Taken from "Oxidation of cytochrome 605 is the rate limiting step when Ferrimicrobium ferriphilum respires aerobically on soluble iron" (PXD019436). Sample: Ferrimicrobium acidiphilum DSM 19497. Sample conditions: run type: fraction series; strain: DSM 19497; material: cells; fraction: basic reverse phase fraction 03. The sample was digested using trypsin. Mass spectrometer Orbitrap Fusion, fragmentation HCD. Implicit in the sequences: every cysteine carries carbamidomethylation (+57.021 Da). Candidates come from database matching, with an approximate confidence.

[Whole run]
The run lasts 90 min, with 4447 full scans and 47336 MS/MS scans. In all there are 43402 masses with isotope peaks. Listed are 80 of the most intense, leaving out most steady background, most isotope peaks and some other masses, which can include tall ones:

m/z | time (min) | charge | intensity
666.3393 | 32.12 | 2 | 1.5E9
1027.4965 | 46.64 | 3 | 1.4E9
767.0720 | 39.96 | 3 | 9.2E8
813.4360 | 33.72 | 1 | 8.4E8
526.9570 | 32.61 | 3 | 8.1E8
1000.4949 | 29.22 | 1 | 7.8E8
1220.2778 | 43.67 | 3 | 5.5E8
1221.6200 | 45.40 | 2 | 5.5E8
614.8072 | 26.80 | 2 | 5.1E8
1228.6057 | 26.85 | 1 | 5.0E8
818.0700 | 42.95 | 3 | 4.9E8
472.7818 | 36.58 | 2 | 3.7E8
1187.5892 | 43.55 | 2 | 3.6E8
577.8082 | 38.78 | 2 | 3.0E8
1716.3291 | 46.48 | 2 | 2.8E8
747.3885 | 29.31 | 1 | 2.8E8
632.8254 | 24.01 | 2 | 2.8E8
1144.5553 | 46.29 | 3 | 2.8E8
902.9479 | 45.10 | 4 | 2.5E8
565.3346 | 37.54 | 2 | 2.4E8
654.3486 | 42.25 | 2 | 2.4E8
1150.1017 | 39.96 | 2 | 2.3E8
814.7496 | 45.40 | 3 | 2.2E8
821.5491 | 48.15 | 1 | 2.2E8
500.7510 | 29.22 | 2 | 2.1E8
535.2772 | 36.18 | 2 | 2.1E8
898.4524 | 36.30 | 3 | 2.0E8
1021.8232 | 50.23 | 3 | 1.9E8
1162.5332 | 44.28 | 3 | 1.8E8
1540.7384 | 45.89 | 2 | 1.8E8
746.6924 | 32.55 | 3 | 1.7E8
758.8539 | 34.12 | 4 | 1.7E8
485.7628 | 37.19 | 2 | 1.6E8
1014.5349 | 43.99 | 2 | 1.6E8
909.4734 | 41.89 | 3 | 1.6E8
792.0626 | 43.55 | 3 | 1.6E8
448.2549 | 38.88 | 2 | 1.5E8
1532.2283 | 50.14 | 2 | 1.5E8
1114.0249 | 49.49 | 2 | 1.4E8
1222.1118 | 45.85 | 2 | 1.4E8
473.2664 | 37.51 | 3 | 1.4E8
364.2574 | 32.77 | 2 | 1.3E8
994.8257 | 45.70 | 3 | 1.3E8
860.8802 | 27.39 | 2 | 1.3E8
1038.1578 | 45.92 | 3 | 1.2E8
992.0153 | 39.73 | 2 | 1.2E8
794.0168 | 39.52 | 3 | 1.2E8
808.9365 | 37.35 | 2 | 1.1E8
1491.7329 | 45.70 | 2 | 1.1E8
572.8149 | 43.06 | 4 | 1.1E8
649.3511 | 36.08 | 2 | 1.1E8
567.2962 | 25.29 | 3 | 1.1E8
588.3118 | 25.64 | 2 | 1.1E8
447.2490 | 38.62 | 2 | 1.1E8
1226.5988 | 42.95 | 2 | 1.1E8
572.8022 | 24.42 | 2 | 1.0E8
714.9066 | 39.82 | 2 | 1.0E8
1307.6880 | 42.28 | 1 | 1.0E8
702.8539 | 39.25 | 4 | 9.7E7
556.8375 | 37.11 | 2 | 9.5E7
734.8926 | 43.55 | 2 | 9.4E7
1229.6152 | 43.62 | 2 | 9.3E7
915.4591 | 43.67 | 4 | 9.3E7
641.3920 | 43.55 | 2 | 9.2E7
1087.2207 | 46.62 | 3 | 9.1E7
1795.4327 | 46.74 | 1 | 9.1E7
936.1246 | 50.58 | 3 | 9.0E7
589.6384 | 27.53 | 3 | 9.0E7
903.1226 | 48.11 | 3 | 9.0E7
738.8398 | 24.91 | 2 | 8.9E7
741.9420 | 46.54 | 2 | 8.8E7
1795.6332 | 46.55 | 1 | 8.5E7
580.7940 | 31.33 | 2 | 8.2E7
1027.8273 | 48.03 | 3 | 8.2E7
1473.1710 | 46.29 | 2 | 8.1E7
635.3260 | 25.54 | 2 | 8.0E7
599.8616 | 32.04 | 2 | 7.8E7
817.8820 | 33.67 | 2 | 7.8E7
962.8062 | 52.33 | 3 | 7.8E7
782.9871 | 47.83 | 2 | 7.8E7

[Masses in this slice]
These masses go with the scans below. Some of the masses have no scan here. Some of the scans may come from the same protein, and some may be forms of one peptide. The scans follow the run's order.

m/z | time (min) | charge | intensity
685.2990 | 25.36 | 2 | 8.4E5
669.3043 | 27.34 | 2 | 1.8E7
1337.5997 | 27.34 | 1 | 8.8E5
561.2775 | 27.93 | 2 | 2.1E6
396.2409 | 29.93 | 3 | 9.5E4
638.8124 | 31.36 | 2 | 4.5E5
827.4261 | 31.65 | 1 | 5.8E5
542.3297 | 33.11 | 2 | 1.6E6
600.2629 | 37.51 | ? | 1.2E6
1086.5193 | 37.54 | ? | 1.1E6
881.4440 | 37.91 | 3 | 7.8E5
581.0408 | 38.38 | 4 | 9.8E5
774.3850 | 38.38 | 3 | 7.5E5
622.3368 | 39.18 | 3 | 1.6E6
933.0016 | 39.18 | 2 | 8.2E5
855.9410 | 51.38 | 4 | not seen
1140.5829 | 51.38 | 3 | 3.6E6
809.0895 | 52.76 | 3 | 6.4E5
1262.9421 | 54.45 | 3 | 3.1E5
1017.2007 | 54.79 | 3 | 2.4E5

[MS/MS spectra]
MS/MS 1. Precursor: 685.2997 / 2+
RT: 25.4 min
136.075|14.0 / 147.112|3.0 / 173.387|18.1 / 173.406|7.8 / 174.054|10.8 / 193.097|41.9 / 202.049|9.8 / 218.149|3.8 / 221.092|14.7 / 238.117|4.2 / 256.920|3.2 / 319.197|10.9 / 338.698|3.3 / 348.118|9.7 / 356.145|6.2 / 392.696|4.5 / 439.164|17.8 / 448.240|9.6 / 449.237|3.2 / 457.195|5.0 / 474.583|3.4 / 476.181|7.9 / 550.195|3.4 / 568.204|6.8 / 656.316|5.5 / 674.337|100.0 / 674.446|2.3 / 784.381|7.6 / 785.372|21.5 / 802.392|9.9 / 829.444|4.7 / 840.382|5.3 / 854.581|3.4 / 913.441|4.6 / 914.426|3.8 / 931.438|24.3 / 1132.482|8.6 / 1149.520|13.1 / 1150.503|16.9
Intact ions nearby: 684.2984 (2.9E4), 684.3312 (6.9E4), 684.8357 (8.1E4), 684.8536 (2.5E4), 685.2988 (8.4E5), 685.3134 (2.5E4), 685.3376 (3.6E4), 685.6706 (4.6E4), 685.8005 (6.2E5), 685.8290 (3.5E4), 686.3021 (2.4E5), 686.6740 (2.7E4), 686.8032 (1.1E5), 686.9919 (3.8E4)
Peptide matches:
#1 GYW[Dioxidation]EQPEETAK (very likely)
Protein: Long-chain-fatty-acid--CoA ligase (FEAC_01680, A0A0D8FYC7)
Marked peaks:
147.112 → y1
218.149 → y2
319.197 → y3
448.240 → y4
674.337 → y6
802.392 → y7
931.438 → y8
1149.520 → y9
221.092 → b2
439.164 → b3
568.204 → b4
656.316 → y6-H2O
784.381 → y7-H2O
785.372 → y7-NH3
392.696 → y7-H2O 2+
913.441 → y8-H2O
914.426 → y8-NH3
1132.482 → y9-NH3
550.195 → b4-H2O
193.097 → a2
348.118 → internal-W[Dioxidation]E
356.145 → internal-PEE
457.195 → internal-PEET
476.181 → internal-W[Dioxidation]EQ
136.075 → imm. Y

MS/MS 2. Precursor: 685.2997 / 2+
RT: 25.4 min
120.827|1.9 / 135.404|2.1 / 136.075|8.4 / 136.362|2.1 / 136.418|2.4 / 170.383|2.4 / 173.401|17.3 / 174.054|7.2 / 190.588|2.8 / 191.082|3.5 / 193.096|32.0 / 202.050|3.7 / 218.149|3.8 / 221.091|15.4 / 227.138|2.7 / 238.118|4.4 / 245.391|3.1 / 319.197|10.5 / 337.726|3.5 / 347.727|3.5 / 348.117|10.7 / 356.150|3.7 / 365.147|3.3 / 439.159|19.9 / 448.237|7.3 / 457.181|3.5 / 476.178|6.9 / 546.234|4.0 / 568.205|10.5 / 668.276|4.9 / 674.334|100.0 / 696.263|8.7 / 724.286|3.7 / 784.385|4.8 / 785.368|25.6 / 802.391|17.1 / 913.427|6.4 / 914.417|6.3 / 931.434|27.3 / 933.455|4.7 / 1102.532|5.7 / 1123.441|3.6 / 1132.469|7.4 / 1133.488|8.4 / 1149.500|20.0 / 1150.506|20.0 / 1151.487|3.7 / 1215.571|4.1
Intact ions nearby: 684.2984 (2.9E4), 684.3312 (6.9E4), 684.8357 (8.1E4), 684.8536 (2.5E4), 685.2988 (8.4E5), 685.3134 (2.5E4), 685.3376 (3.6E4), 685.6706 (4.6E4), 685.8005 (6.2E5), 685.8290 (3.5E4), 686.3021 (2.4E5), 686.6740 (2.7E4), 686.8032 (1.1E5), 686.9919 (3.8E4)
The same precursor as scan 1 and at about the same time. Shared peaks include scan 1's b4, y2, y3, y4, y6, y7, y8 and y9.
Peptide matches:
#1 GYW[Dioxidation]EQPEETAK (very likely)
Protein: Long-chain-fatty-acid--CoA ligase (FEAC_01680, A0A0D8FYC7)
Marked peaks:
218.149 → y2
319.197 → y3
448.237 → y4
674.334 → y6
802.391 → y7
931.434 → y8
1149.500 → y9
221.091 → b2
439.159 → b3
568.205 → b4
696.263 → b5
784.385 → y7-H2O
785.368 → y7-NH3
913.427 → y8-H2O
914.417 → y8-NH3
1132.469 → y9-NH3
193.096 → a2
348.117 → internal-W[Dioxidation]E
476.178 → internal-W[Dioxidation]EQ
136.075 → imm. Y
1150.506 → y9 isotope

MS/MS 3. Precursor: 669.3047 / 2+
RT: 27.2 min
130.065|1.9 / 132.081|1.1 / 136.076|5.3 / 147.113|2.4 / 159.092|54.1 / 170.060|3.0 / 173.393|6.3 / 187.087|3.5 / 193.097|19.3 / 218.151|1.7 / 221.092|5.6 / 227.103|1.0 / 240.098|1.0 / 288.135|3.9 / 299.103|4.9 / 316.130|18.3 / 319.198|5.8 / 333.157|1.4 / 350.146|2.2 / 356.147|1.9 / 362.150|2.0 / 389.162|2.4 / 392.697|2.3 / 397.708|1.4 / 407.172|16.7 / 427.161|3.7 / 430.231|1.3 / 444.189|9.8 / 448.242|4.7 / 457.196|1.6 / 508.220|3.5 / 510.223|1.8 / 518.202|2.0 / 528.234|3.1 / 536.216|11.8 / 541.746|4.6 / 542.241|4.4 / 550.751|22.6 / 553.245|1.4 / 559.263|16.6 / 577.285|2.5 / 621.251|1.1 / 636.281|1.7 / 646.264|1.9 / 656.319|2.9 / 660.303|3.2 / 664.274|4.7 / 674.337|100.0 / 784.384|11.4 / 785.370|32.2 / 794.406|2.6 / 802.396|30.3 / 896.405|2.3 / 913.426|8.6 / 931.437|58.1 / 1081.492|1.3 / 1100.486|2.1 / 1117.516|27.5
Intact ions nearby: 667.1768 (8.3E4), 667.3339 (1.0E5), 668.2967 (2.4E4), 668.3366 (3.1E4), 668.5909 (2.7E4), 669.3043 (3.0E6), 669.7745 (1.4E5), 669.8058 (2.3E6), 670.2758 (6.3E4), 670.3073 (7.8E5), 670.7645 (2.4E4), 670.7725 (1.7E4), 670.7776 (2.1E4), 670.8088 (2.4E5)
Compared with scan 1, the neutral mass is about 31.99 Da lighter. Shared peaks include that scan's b2, y1, y2, y3, y4, y6, y7 and y8. Shifted by that mass: scan 1's b3 to 407.172, b4 to 536.216, y9 to 1117.516.
Peptide matches:
#1 GYWEQPEETAK (near certain)
Protein: Long-chain-fatty-acid--CoA ligase (FEAC_01680, A0A0D8FYC7)
Marked peaks:
147.113 → y1
218.151 → y2
319.198 → y3
448.242 → y4
577.285 → y5
674.337 → y6
802.396 → y7
931.437 → y8
1117.516 → y9
559.263 → y9 2+
221.092 → b2
407.172 → b3
536.216 → b4
664.274 → b5
430.231 → y4-H2O
784.384 → y7-H2O
785.370 → y7-NH3
392.697 → y7-H2O 2+
913.426 → y8-H2O
1100.486 → y9-NH3
550.751 → y9-NH3 2+
389.162 → b3-H2O
518.202 → b4-H2O
646.264 → b5-H2O
193.097 → a2
508.220 → a4
636.281 → a5
660.303 → parent-H2O 2+
227.103 → internal-PE
288.135 → internal-WE-CO
316.130 → internal-WE
356.147 → internal-PEE
444.189 → internal-WEQ
457.196 → internal-PEET
528.234 → internal-PEETA
136.076 → imm. Y
159.092 → imm. W

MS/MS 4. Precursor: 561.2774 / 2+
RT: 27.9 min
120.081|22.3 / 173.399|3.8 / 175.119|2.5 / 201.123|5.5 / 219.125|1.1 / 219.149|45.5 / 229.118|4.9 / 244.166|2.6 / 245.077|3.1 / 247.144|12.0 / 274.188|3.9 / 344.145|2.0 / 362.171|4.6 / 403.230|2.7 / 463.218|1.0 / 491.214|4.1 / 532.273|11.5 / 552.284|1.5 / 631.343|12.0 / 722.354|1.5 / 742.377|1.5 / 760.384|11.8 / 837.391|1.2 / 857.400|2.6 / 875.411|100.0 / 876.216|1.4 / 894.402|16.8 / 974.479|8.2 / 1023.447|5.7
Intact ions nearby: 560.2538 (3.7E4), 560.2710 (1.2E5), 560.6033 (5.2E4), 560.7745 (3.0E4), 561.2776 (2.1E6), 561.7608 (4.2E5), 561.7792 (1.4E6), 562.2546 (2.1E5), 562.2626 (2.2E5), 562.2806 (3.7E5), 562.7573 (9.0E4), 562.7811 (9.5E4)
Peptide matches:
#1 FVDEVEQ[Deamidated]VR (near certain)
Protein: Proline iminopeptidase (fpaP, A0A0D8FUQ1)
Marked peaks:
175.119 → y1
274.188 → y2
403.230 → y3
532.273 → y4
631.343 → y5
760.384 → y6
875.411 → y7
974.479 → y8
247.144 → b2
362.171 → b3
491.214 → b4
742.377 → y6-H2O
857.400 → y7-H2O
219.149 → a2
463.218 → a4
201.123 → internal-EV-CO
229.118 → internal-EV
245.077 → internal-DE
344.145 → internal-VDE
120.081 → imm. F

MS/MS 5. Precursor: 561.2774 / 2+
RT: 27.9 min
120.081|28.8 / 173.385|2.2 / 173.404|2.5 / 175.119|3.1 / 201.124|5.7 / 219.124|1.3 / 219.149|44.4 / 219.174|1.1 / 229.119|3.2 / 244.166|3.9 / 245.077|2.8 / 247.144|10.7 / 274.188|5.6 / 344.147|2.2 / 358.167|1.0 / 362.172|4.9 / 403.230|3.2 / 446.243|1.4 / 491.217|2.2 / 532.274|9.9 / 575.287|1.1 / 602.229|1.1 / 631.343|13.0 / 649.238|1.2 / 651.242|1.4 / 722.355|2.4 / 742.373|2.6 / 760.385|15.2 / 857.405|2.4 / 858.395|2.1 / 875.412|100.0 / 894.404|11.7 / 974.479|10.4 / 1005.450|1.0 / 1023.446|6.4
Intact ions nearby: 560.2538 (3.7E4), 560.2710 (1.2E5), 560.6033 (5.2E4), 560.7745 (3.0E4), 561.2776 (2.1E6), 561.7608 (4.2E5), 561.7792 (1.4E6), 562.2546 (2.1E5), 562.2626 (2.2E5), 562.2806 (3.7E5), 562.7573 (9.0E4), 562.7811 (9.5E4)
Same precursor as scan 4 and at about the same time. Recurring here: that scan's y1, y2, y3, y4, y5, y6, y7 and y8.
Peptide matches:
#1 FVDEVEQ[Deamidated]VR (near certain)
Protein: Proline iminopeptidase (fpaP, A0A0D8FUQ1)
Marked peaks:
175.119 → y1
274.188 → y2
403.230 → y3
532.274 → y4
631.343 → y5
760.385 → y6
875.412 → y7
974.479 → y8
247.144 → b2
362.172 → b3
491.217 → b4
742.373 → y6-H2O
857.405 → y7-H2O
219.149 → a2
201.124 → internal-EV-CO
229.119 → internal-EV
245.077 → internal-DE
344.147 → internal-VDE
120.081 → imm. F

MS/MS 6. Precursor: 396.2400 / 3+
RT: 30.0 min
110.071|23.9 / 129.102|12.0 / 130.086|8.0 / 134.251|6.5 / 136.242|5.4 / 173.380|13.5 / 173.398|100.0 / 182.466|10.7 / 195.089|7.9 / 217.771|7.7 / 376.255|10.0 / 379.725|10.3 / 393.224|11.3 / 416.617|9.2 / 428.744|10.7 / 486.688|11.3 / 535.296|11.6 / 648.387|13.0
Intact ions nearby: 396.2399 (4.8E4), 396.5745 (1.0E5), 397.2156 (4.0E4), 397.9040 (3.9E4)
Peptide matches:
#1 HGAVGLLHALAK (very likely)
Protein: Transposase DDE domain protein (FEAC_09420, A0A0D8FVD6)
Marked peaks:
195.089 → b2
535.296 → b6
648.387 → b7
393.224 → b8 2+
428.744 → b9 2+
129.102 → y1-H2O
130.086 → y1-NH3
110.071 → imm. H

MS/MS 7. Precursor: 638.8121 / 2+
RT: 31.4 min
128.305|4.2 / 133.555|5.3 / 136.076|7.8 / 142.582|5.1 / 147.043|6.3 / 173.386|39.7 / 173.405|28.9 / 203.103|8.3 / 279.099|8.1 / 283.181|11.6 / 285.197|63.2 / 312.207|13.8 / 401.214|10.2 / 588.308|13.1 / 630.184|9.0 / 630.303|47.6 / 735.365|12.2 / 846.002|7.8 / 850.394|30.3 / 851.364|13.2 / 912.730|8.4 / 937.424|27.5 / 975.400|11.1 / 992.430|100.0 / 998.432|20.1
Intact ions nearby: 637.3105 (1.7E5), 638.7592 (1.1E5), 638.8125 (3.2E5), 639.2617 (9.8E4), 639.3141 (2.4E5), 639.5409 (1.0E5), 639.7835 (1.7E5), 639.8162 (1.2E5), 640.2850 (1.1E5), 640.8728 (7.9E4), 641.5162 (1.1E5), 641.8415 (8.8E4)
Peptide matches: no confident match

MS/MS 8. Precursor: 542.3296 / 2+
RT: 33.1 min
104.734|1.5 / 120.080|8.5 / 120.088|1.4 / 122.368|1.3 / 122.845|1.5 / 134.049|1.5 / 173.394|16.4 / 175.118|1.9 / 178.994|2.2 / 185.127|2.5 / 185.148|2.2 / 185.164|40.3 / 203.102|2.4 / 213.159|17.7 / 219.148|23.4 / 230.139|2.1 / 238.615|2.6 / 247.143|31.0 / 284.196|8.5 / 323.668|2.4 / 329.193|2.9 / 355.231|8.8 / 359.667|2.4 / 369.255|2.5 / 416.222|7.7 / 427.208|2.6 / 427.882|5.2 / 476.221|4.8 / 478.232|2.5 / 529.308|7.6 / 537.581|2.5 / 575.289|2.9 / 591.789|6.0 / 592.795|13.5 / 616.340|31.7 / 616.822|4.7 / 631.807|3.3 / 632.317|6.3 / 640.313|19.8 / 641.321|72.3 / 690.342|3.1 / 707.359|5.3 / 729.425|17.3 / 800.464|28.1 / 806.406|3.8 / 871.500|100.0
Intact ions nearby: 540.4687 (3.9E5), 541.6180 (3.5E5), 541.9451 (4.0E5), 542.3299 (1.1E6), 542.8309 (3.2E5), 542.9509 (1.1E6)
Peptide matches:
#1 VIAALSLSGPR (near certain)
Protein: HTH-type transcriptional regulator KipR (kipR, A0A0D8FY03)
Marked peaks:
175.118 → y1
329.193 → y3
416.222 → y4
529.308 → y5
616.340 → y6
729.425 → y7
800.464 → y8
871.500 → y9
213.159 → b2
284.196 → b3
355.231 → b4
185.164 → a2
185.127 → internal-IA

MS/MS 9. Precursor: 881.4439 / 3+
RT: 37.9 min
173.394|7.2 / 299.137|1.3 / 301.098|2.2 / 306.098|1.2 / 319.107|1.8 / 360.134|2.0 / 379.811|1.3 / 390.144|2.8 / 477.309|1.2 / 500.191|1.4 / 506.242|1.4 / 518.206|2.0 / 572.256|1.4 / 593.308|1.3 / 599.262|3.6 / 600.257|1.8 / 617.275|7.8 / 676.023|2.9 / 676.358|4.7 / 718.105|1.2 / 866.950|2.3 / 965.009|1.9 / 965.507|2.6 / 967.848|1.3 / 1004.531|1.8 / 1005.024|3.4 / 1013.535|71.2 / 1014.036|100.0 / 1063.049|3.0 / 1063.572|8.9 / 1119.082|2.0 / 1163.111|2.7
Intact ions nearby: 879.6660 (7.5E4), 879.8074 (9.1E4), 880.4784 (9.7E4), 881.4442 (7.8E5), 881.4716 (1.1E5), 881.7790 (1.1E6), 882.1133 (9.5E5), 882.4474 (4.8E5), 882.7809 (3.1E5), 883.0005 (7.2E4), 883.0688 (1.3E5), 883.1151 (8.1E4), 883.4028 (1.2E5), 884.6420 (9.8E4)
Peptide matches:
#1 GTCAQVPPVFSNSGTLCTHALVLGR (very likely)
Protein: Uncharacterized protein (FEAC_27540, A0A0D8FRB9)
Marked peaks:
866.950 → y16 2+
965.009 → y18 2+
1013.535 → y19 2+
319.107 → b3
390.144 → b4
518.206 → b5
617.275 → b6
1004.531 → y19-H2O 2+
1005.024 → y19-NH3 2+
301.098 → b3-H2O
500.191 → b5-H2O
599.262 → b6-H2O
360.134 → internal-CAQ
965.507 → y18 2+ isotope
1014.036 → y19 2+ isotope

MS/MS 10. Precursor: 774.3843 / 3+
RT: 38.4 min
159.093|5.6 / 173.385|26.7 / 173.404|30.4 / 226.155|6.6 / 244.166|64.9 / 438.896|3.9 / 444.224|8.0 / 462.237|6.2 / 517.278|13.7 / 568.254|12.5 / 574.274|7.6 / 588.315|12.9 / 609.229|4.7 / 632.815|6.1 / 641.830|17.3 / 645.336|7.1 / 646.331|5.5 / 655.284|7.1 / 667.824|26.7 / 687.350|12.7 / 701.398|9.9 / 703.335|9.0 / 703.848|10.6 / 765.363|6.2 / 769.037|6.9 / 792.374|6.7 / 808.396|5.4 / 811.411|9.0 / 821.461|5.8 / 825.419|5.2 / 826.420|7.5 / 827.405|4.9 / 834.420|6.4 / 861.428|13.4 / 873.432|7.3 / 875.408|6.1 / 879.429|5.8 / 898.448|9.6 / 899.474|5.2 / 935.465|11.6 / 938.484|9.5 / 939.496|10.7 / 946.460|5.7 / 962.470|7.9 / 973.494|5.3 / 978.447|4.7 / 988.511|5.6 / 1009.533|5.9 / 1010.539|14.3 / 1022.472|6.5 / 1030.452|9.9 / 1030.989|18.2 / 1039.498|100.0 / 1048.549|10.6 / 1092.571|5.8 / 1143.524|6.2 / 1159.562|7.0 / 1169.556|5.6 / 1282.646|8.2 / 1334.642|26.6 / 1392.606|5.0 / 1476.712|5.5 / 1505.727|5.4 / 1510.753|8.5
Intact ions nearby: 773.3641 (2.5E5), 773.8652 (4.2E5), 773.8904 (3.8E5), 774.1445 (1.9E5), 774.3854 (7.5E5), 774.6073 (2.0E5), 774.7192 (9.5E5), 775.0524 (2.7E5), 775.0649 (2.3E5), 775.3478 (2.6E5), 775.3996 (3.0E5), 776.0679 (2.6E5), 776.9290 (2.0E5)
Peptide matches:
#1 KGECVIFTLNNFSPHFADPK (near certain)
Protein: Uncharacterized protein (FEAC_27540, A0A0D8FRB9)
Marked peaks:
244.166 → y2
811.411 → y7
898.448 → y8
1159.562 → y10
574.274 → b5
687.350 → b6
834.420 → b7
935.465 → b8
1048.549 → b9
1510.753 → b13
946.460 → b16 2+
1039.498 → b18 2+
226.155 → y2-H2O
703.848 → b12-NH3 2+
1030.989 → b18-NH3 2+
568.254 → internal-PHFAD

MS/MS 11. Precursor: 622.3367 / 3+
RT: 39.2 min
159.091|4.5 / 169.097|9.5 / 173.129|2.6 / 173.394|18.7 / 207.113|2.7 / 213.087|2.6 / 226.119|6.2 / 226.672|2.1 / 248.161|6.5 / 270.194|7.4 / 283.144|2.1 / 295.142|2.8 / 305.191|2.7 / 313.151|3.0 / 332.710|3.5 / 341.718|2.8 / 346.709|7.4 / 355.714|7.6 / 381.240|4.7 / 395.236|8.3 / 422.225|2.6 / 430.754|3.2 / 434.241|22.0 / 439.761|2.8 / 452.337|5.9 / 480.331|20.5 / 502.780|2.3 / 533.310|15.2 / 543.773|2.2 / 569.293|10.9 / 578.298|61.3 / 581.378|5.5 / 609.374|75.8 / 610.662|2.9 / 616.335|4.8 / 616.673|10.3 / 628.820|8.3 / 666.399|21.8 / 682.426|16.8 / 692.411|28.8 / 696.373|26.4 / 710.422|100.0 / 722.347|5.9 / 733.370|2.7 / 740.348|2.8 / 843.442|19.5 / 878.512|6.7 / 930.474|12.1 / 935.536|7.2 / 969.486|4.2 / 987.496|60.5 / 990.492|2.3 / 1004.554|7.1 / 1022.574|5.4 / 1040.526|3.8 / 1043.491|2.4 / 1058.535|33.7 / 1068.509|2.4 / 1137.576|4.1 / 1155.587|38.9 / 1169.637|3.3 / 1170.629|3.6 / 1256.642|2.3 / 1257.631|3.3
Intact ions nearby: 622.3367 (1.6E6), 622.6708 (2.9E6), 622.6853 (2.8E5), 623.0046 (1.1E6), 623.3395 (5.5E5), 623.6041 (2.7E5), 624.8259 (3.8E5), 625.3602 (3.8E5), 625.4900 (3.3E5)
Peptide matches:
#1 RIPIETPAGSFYVWTK (near certain)
Protein: Proline iminopeptidase (fpaP, A0A0D8FUQ1)
Marked peaks:
248.161 → y2
434.241 → y3
533.310 → y4
696.373 → y5
843.442 → y6
422.225 → y6 2+
930.474 → y7
987.496 → y8
1058.535 → y9
1155.587 → y10
578.298 → y10 2+
1256.642 → y11
628.820 → y11 2+
270.194 → b2
480.331 → b4
609.374 → b5
305.191 → b5 2+
710.422 → b6
355.714 → b6 2+
878.512 → b8
439.761 → b8 2+
935.536 → b9
1022.574 → b10
1169.637 → b11
969.486 → y8-H2O
1040.526 → y9-H2O
1137.576 → y10-H2O
569.293 → y10-H2O 2+
692.411 → b6-H2O
346.709 → b6-H2O 2+
395.236 → b7-H2O 2+
430.754 → b8-H2O 2+
1004.554 → b10-H2O
502.780 → b10-H2O 2+
452.337 → a4
581.378 → a5
682.426 → a6
616.335 → parent-H2O 3+
169.097 → internal-PA
226.119 → internal-PAG
313.151 → internal-PAGS
159.091 → imm. W
616.673 → parent-H2O 3+ isotope

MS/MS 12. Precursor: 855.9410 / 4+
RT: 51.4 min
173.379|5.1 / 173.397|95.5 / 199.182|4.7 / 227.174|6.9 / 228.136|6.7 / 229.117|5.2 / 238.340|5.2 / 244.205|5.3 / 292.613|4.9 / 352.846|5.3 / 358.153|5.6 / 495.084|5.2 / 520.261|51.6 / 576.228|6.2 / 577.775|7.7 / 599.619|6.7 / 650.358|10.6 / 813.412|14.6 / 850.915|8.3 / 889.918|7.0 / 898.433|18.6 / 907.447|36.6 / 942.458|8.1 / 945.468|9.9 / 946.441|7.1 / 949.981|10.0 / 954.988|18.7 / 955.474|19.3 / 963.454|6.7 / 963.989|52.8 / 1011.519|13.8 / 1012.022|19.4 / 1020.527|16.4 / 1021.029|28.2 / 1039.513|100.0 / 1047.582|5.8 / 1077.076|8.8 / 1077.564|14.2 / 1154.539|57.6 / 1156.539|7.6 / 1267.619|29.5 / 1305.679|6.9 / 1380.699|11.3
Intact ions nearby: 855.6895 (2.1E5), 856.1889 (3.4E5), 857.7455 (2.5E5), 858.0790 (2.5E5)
Peptide matches:
#1 LNTDEVQYIVQHSGTQLLLIDPEYADIFGK via the M+1 peak (very likely)
Protein: Long-chain-fatty-acid--CoA ligase (FEAC_01680, A0A0D8FYC7)
Marked peaks:
650.358 → y6
813.412 → y7
942.458 → y8
1039.513 → y9
520.261 → y9 2+
1154.539 → y10
577.775 → y10 2+
1267.619 → y11
1380.699 → y12
228.136 → b2
963.454 → b8
907.447 → b16 2+
963.989 → b17 2+
1020.527 → b18 2+
1077.076 → b19 2+
898.433 → b16-H2O 2+
954.988 → b17-H2O 2+
955.474 → b17-NH3 2+
1011.519 → b18-H2O 2+
1012.022 → b18-NH3 2+
229.117 → internal-EV
1021.029 → b18 2+ isotope

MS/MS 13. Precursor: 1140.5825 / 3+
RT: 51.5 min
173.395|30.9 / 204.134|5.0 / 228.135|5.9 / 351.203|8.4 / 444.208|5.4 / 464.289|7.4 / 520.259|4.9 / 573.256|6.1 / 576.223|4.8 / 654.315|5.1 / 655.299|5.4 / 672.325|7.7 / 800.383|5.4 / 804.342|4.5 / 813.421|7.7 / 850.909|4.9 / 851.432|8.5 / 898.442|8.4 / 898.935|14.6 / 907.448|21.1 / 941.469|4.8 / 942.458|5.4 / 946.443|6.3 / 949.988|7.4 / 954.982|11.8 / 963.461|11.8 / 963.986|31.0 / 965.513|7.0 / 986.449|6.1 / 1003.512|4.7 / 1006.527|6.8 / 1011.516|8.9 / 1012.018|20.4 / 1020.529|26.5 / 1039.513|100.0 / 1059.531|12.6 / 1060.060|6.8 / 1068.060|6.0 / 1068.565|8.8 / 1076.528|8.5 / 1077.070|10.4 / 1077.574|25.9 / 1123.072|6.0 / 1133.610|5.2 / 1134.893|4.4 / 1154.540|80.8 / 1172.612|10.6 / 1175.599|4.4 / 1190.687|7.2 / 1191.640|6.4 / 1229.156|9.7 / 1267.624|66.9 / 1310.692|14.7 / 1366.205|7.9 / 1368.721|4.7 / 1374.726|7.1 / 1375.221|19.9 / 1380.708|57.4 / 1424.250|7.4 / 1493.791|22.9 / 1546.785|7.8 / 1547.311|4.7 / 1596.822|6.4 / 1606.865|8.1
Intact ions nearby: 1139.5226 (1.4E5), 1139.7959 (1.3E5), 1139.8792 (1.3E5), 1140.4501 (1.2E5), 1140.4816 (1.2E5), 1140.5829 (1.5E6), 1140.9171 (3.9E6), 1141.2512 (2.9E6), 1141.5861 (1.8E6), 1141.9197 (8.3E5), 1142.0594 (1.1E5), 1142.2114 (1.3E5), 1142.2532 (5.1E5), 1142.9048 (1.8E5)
Peptide matches:
#1 LNTDEVQYIVQHSGTQLLLIDPEYADIFGK (near certain)
Protein: Long-chain-fatty-acid--CoA ligase (FEAC_01680, A0A0D8FYC7)
Marked peaks:
204.134 → y2
351.203 → y3
464.289 → y4
813.421 → y7
942.458 → y8
1039.513 → y9
520.259 → y9 2+
1154.540 → y10
1267.624 → y11
1380.708 → y12
1493.791 → y13
1606.865 → y14
1123.072 → y20 2+
1172.612 → y21 2+
1229.156 → y22 2+
1310.692 → y23 2+
1374.726 → y24 2+
1424.250 → y25 2+
1596.822 → y28 2+
228.135 → b2
444.208 → b4
573.256 → b5
672.325 → b6
800.383 → b7
1076.528 → b9
1175.599 → b10
907.448 → b16 2+
963.986 → b17 2+
1020.529 → b18 2+
1077.070 → b19 2+
1133.610 → b20 2+
1366.205 → y24-NH3 2+
654.315 → b6-H2O
655.299 → b6-NH3
898.442 → b16-H2O 2+
898.935 → b16-NH3 2+
954.982 → b17-H2O 2+
1011.516 → b18-H2O 2+
1012.018 → b18-NH3 2+
1068.060 → b19-H2O 2+
1068.565 → b19-NH3 2+
1077.574 → b19 2+ isotope
1375.221 → y24 2+ isotope

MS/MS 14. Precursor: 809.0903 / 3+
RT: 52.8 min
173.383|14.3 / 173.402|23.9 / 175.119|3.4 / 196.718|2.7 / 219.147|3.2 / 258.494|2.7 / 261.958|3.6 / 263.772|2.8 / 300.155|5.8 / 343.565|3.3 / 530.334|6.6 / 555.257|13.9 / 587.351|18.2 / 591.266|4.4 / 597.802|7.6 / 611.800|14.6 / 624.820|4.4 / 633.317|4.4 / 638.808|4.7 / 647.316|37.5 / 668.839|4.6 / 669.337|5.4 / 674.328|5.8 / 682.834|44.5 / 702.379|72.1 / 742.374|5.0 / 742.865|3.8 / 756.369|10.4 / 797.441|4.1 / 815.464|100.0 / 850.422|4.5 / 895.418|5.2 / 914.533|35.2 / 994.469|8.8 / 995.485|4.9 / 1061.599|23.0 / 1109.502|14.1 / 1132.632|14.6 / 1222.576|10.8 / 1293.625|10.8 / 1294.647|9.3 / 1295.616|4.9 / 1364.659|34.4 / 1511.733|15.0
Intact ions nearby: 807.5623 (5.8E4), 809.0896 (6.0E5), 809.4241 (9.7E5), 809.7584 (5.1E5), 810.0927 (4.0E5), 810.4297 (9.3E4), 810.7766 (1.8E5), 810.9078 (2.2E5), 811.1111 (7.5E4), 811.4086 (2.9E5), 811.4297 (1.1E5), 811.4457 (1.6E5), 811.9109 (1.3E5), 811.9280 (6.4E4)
Peptide matches:
#1 N[Deamidated]GSLAGWHAVDLAAFVIN[Deamidated]GILER (very likely)
Protein: Beta-ketoadipyl-CoA thiolase (pcaF1, A0A0D8FWB8)
Marked peaks:
175.119 → y1
530.334 → y4
587.351 → y5
702.379 → y6
815.464 → y7
914.533 → y8
1061.599 → y9
1132.632 → y10
994.469 → b10
1109.502 → b11
555.257 → b11 2+
1222.576 → b12
611.800 → b12 2+
1293.625 → b13
647.316 → b13 2+
1364.659 → b14
682.834 → b14 2+
1511.733 → b15
756.369 → b15 2+
638.808 → b13-NH3 2+
674.328 → b14-NH3 2+
300.155 → internal-DLA

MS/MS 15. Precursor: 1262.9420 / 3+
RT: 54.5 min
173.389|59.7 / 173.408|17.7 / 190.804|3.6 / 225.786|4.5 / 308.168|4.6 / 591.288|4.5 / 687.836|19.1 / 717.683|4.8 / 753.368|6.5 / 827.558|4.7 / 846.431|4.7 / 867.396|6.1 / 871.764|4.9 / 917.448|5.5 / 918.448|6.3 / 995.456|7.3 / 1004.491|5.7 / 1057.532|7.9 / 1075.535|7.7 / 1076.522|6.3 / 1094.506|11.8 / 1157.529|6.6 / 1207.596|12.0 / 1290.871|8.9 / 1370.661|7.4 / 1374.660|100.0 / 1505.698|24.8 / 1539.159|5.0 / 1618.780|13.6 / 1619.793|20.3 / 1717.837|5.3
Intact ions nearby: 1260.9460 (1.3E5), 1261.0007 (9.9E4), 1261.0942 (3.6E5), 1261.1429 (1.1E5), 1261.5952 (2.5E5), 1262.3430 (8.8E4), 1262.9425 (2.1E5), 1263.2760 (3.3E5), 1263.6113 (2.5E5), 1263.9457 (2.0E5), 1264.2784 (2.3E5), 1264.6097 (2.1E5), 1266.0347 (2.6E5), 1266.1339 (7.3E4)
Peptide matches:
#1 GLVISNMMASAPAYTAYAEQVLMPQMDQDALSEIK (toss-up)
Protein: Proline iminopeptidase (fpaP, A0A0D8FUQ1), if the peptide is right
Marked peaks:
1374.660 → y12
687.836 → y12 2+
1505.698 → y13
1618.780 → y14
1717.837 → y15
846.431 → b8
917.448 → b9
1004.491 → b10
1075.535 → b11
1057.532 → b11-H2O
918.448 → b9 isotope
1619.793 → y14 isotope

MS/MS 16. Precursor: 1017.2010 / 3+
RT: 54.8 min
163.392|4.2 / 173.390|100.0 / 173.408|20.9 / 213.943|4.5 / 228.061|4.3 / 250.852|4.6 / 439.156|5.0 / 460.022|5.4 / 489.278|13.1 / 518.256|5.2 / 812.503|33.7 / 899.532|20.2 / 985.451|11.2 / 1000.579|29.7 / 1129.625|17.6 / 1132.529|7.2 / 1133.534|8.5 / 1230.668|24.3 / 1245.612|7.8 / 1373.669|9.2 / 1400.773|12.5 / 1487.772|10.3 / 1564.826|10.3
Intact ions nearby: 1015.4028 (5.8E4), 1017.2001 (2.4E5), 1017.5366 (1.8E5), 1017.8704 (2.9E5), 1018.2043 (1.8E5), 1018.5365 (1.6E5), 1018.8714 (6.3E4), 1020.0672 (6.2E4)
Peptide matches:
#1 IQEELGWEFIQIYGLTETSPLLTVNR (very likely)
Protein: Long-chain-fatty-acid--CoA ligase (FEAC_01680, A0A0D8FYC7)
Marked peaks:
489.278 → y4
812.503 → y7
899.532 → y8
1000.579 → y9
1129.625 → y10
1230.668 → y11
1400.773 → y13
985.451 → b8
1132.529 → b9
1245.612 → b10
1373.669 → b11
1133.534 → b9 isotope

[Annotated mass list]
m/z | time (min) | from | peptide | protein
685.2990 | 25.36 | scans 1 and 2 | GYW[Dioxidation]EQPEETAK | Long-chain-fatty-acid--CoA ligase (A0A0D8FYC7)
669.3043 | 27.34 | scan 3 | GYWEQPEETAK | Long-chain-fatty-acid--CoA ligase (A0A0D8FYC7)
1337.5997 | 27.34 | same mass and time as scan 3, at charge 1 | GYWEQPEETAK | Long-chain-fatty-acid--CoA ligase (A0A0D8FYC7)
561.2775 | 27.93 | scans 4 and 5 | FVDEVEQ[Deamidated]VR | fpaP
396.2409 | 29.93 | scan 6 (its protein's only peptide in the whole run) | HGAVGLLHALAK | Transposase DDE domain protein (A0A0D8FVD6) (rests on one peptide)
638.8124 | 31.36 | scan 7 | not assigned | -
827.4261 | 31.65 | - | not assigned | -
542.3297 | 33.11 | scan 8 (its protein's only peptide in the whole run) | VIAALSLSGPR | kipR (rests on one peptide)
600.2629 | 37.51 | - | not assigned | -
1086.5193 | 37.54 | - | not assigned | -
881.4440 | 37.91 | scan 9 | GTCAQVPPVFSNSGTLCTHALVLGR | Uncharacterized protein (A0A0D8FRB9)
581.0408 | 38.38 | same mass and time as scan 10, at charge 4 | KGECVIFTLNNFSPHFADPK | Uncharacterized protein (A0A0D8FRB9)
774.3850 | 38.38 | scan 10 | KGECVIFTLNNFSPHFADPK | Uncharacterized protein (A0A0D8FRB9)
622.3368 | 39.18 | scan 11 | RIPIETPAGSFYVWTK | fpaP
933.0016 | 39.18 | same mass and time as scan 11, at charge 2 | RIPIETPAGSFYVWTK | fpaP
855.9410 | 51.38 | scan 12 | LNTDEVQYIVQHSGTQLLLIDPEYADIFGK via the M+1 peak | Long-chain-fatty-acid--CoA ligase (A0A0D8FYC7)
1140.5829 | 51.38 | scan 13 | LNTDEVQYIVQHSGTQLLLIDPEYADIFGK | Long-chain-fatty-acid--CoA ligase (A0A0D8FYC7)
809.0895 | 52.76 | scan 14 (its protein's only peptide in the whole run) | N[Deamidated]GSLAGWHAVDLAAFVIN[Deamidated]GILER | pcaF1 (rests on one peptide)
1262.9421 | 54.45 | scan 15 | GLVISNMMASAPAYTAYAEQVLMPQMDQDALSEIK (uncertain) | fpaP, if the peptide is right
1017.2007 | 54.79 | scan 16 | IQEELGWEFIQIYGLTETSPLLTVNR | Long-chain-fatty-acid--CoA ligase (A0A0D8FYC7)

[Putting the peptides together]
- Scans 1, 2, 3, 12, 13 and 16: 3 peptides of Long-chain-fatty-acid--CoA ligase (FEAC_01680, A0A0D8FYC7). These scans cover residues 95-124, 298-323 and 370-380 of its 515 residues.
- Scans 4, 5 and 11: 2 peptides of Proline iminopeptidase (fpaP, A0A0D8FUQ1). These scans cover residues 23-38 and 101-109 of its 319 residues. Scan 15 may belong here too.
- Scans 9 and 10: 2 peptides of Uncharacterized protein (FEAC_27540, A0A0D8FRB9). These scans cover residues 53-97 of its 113 residues.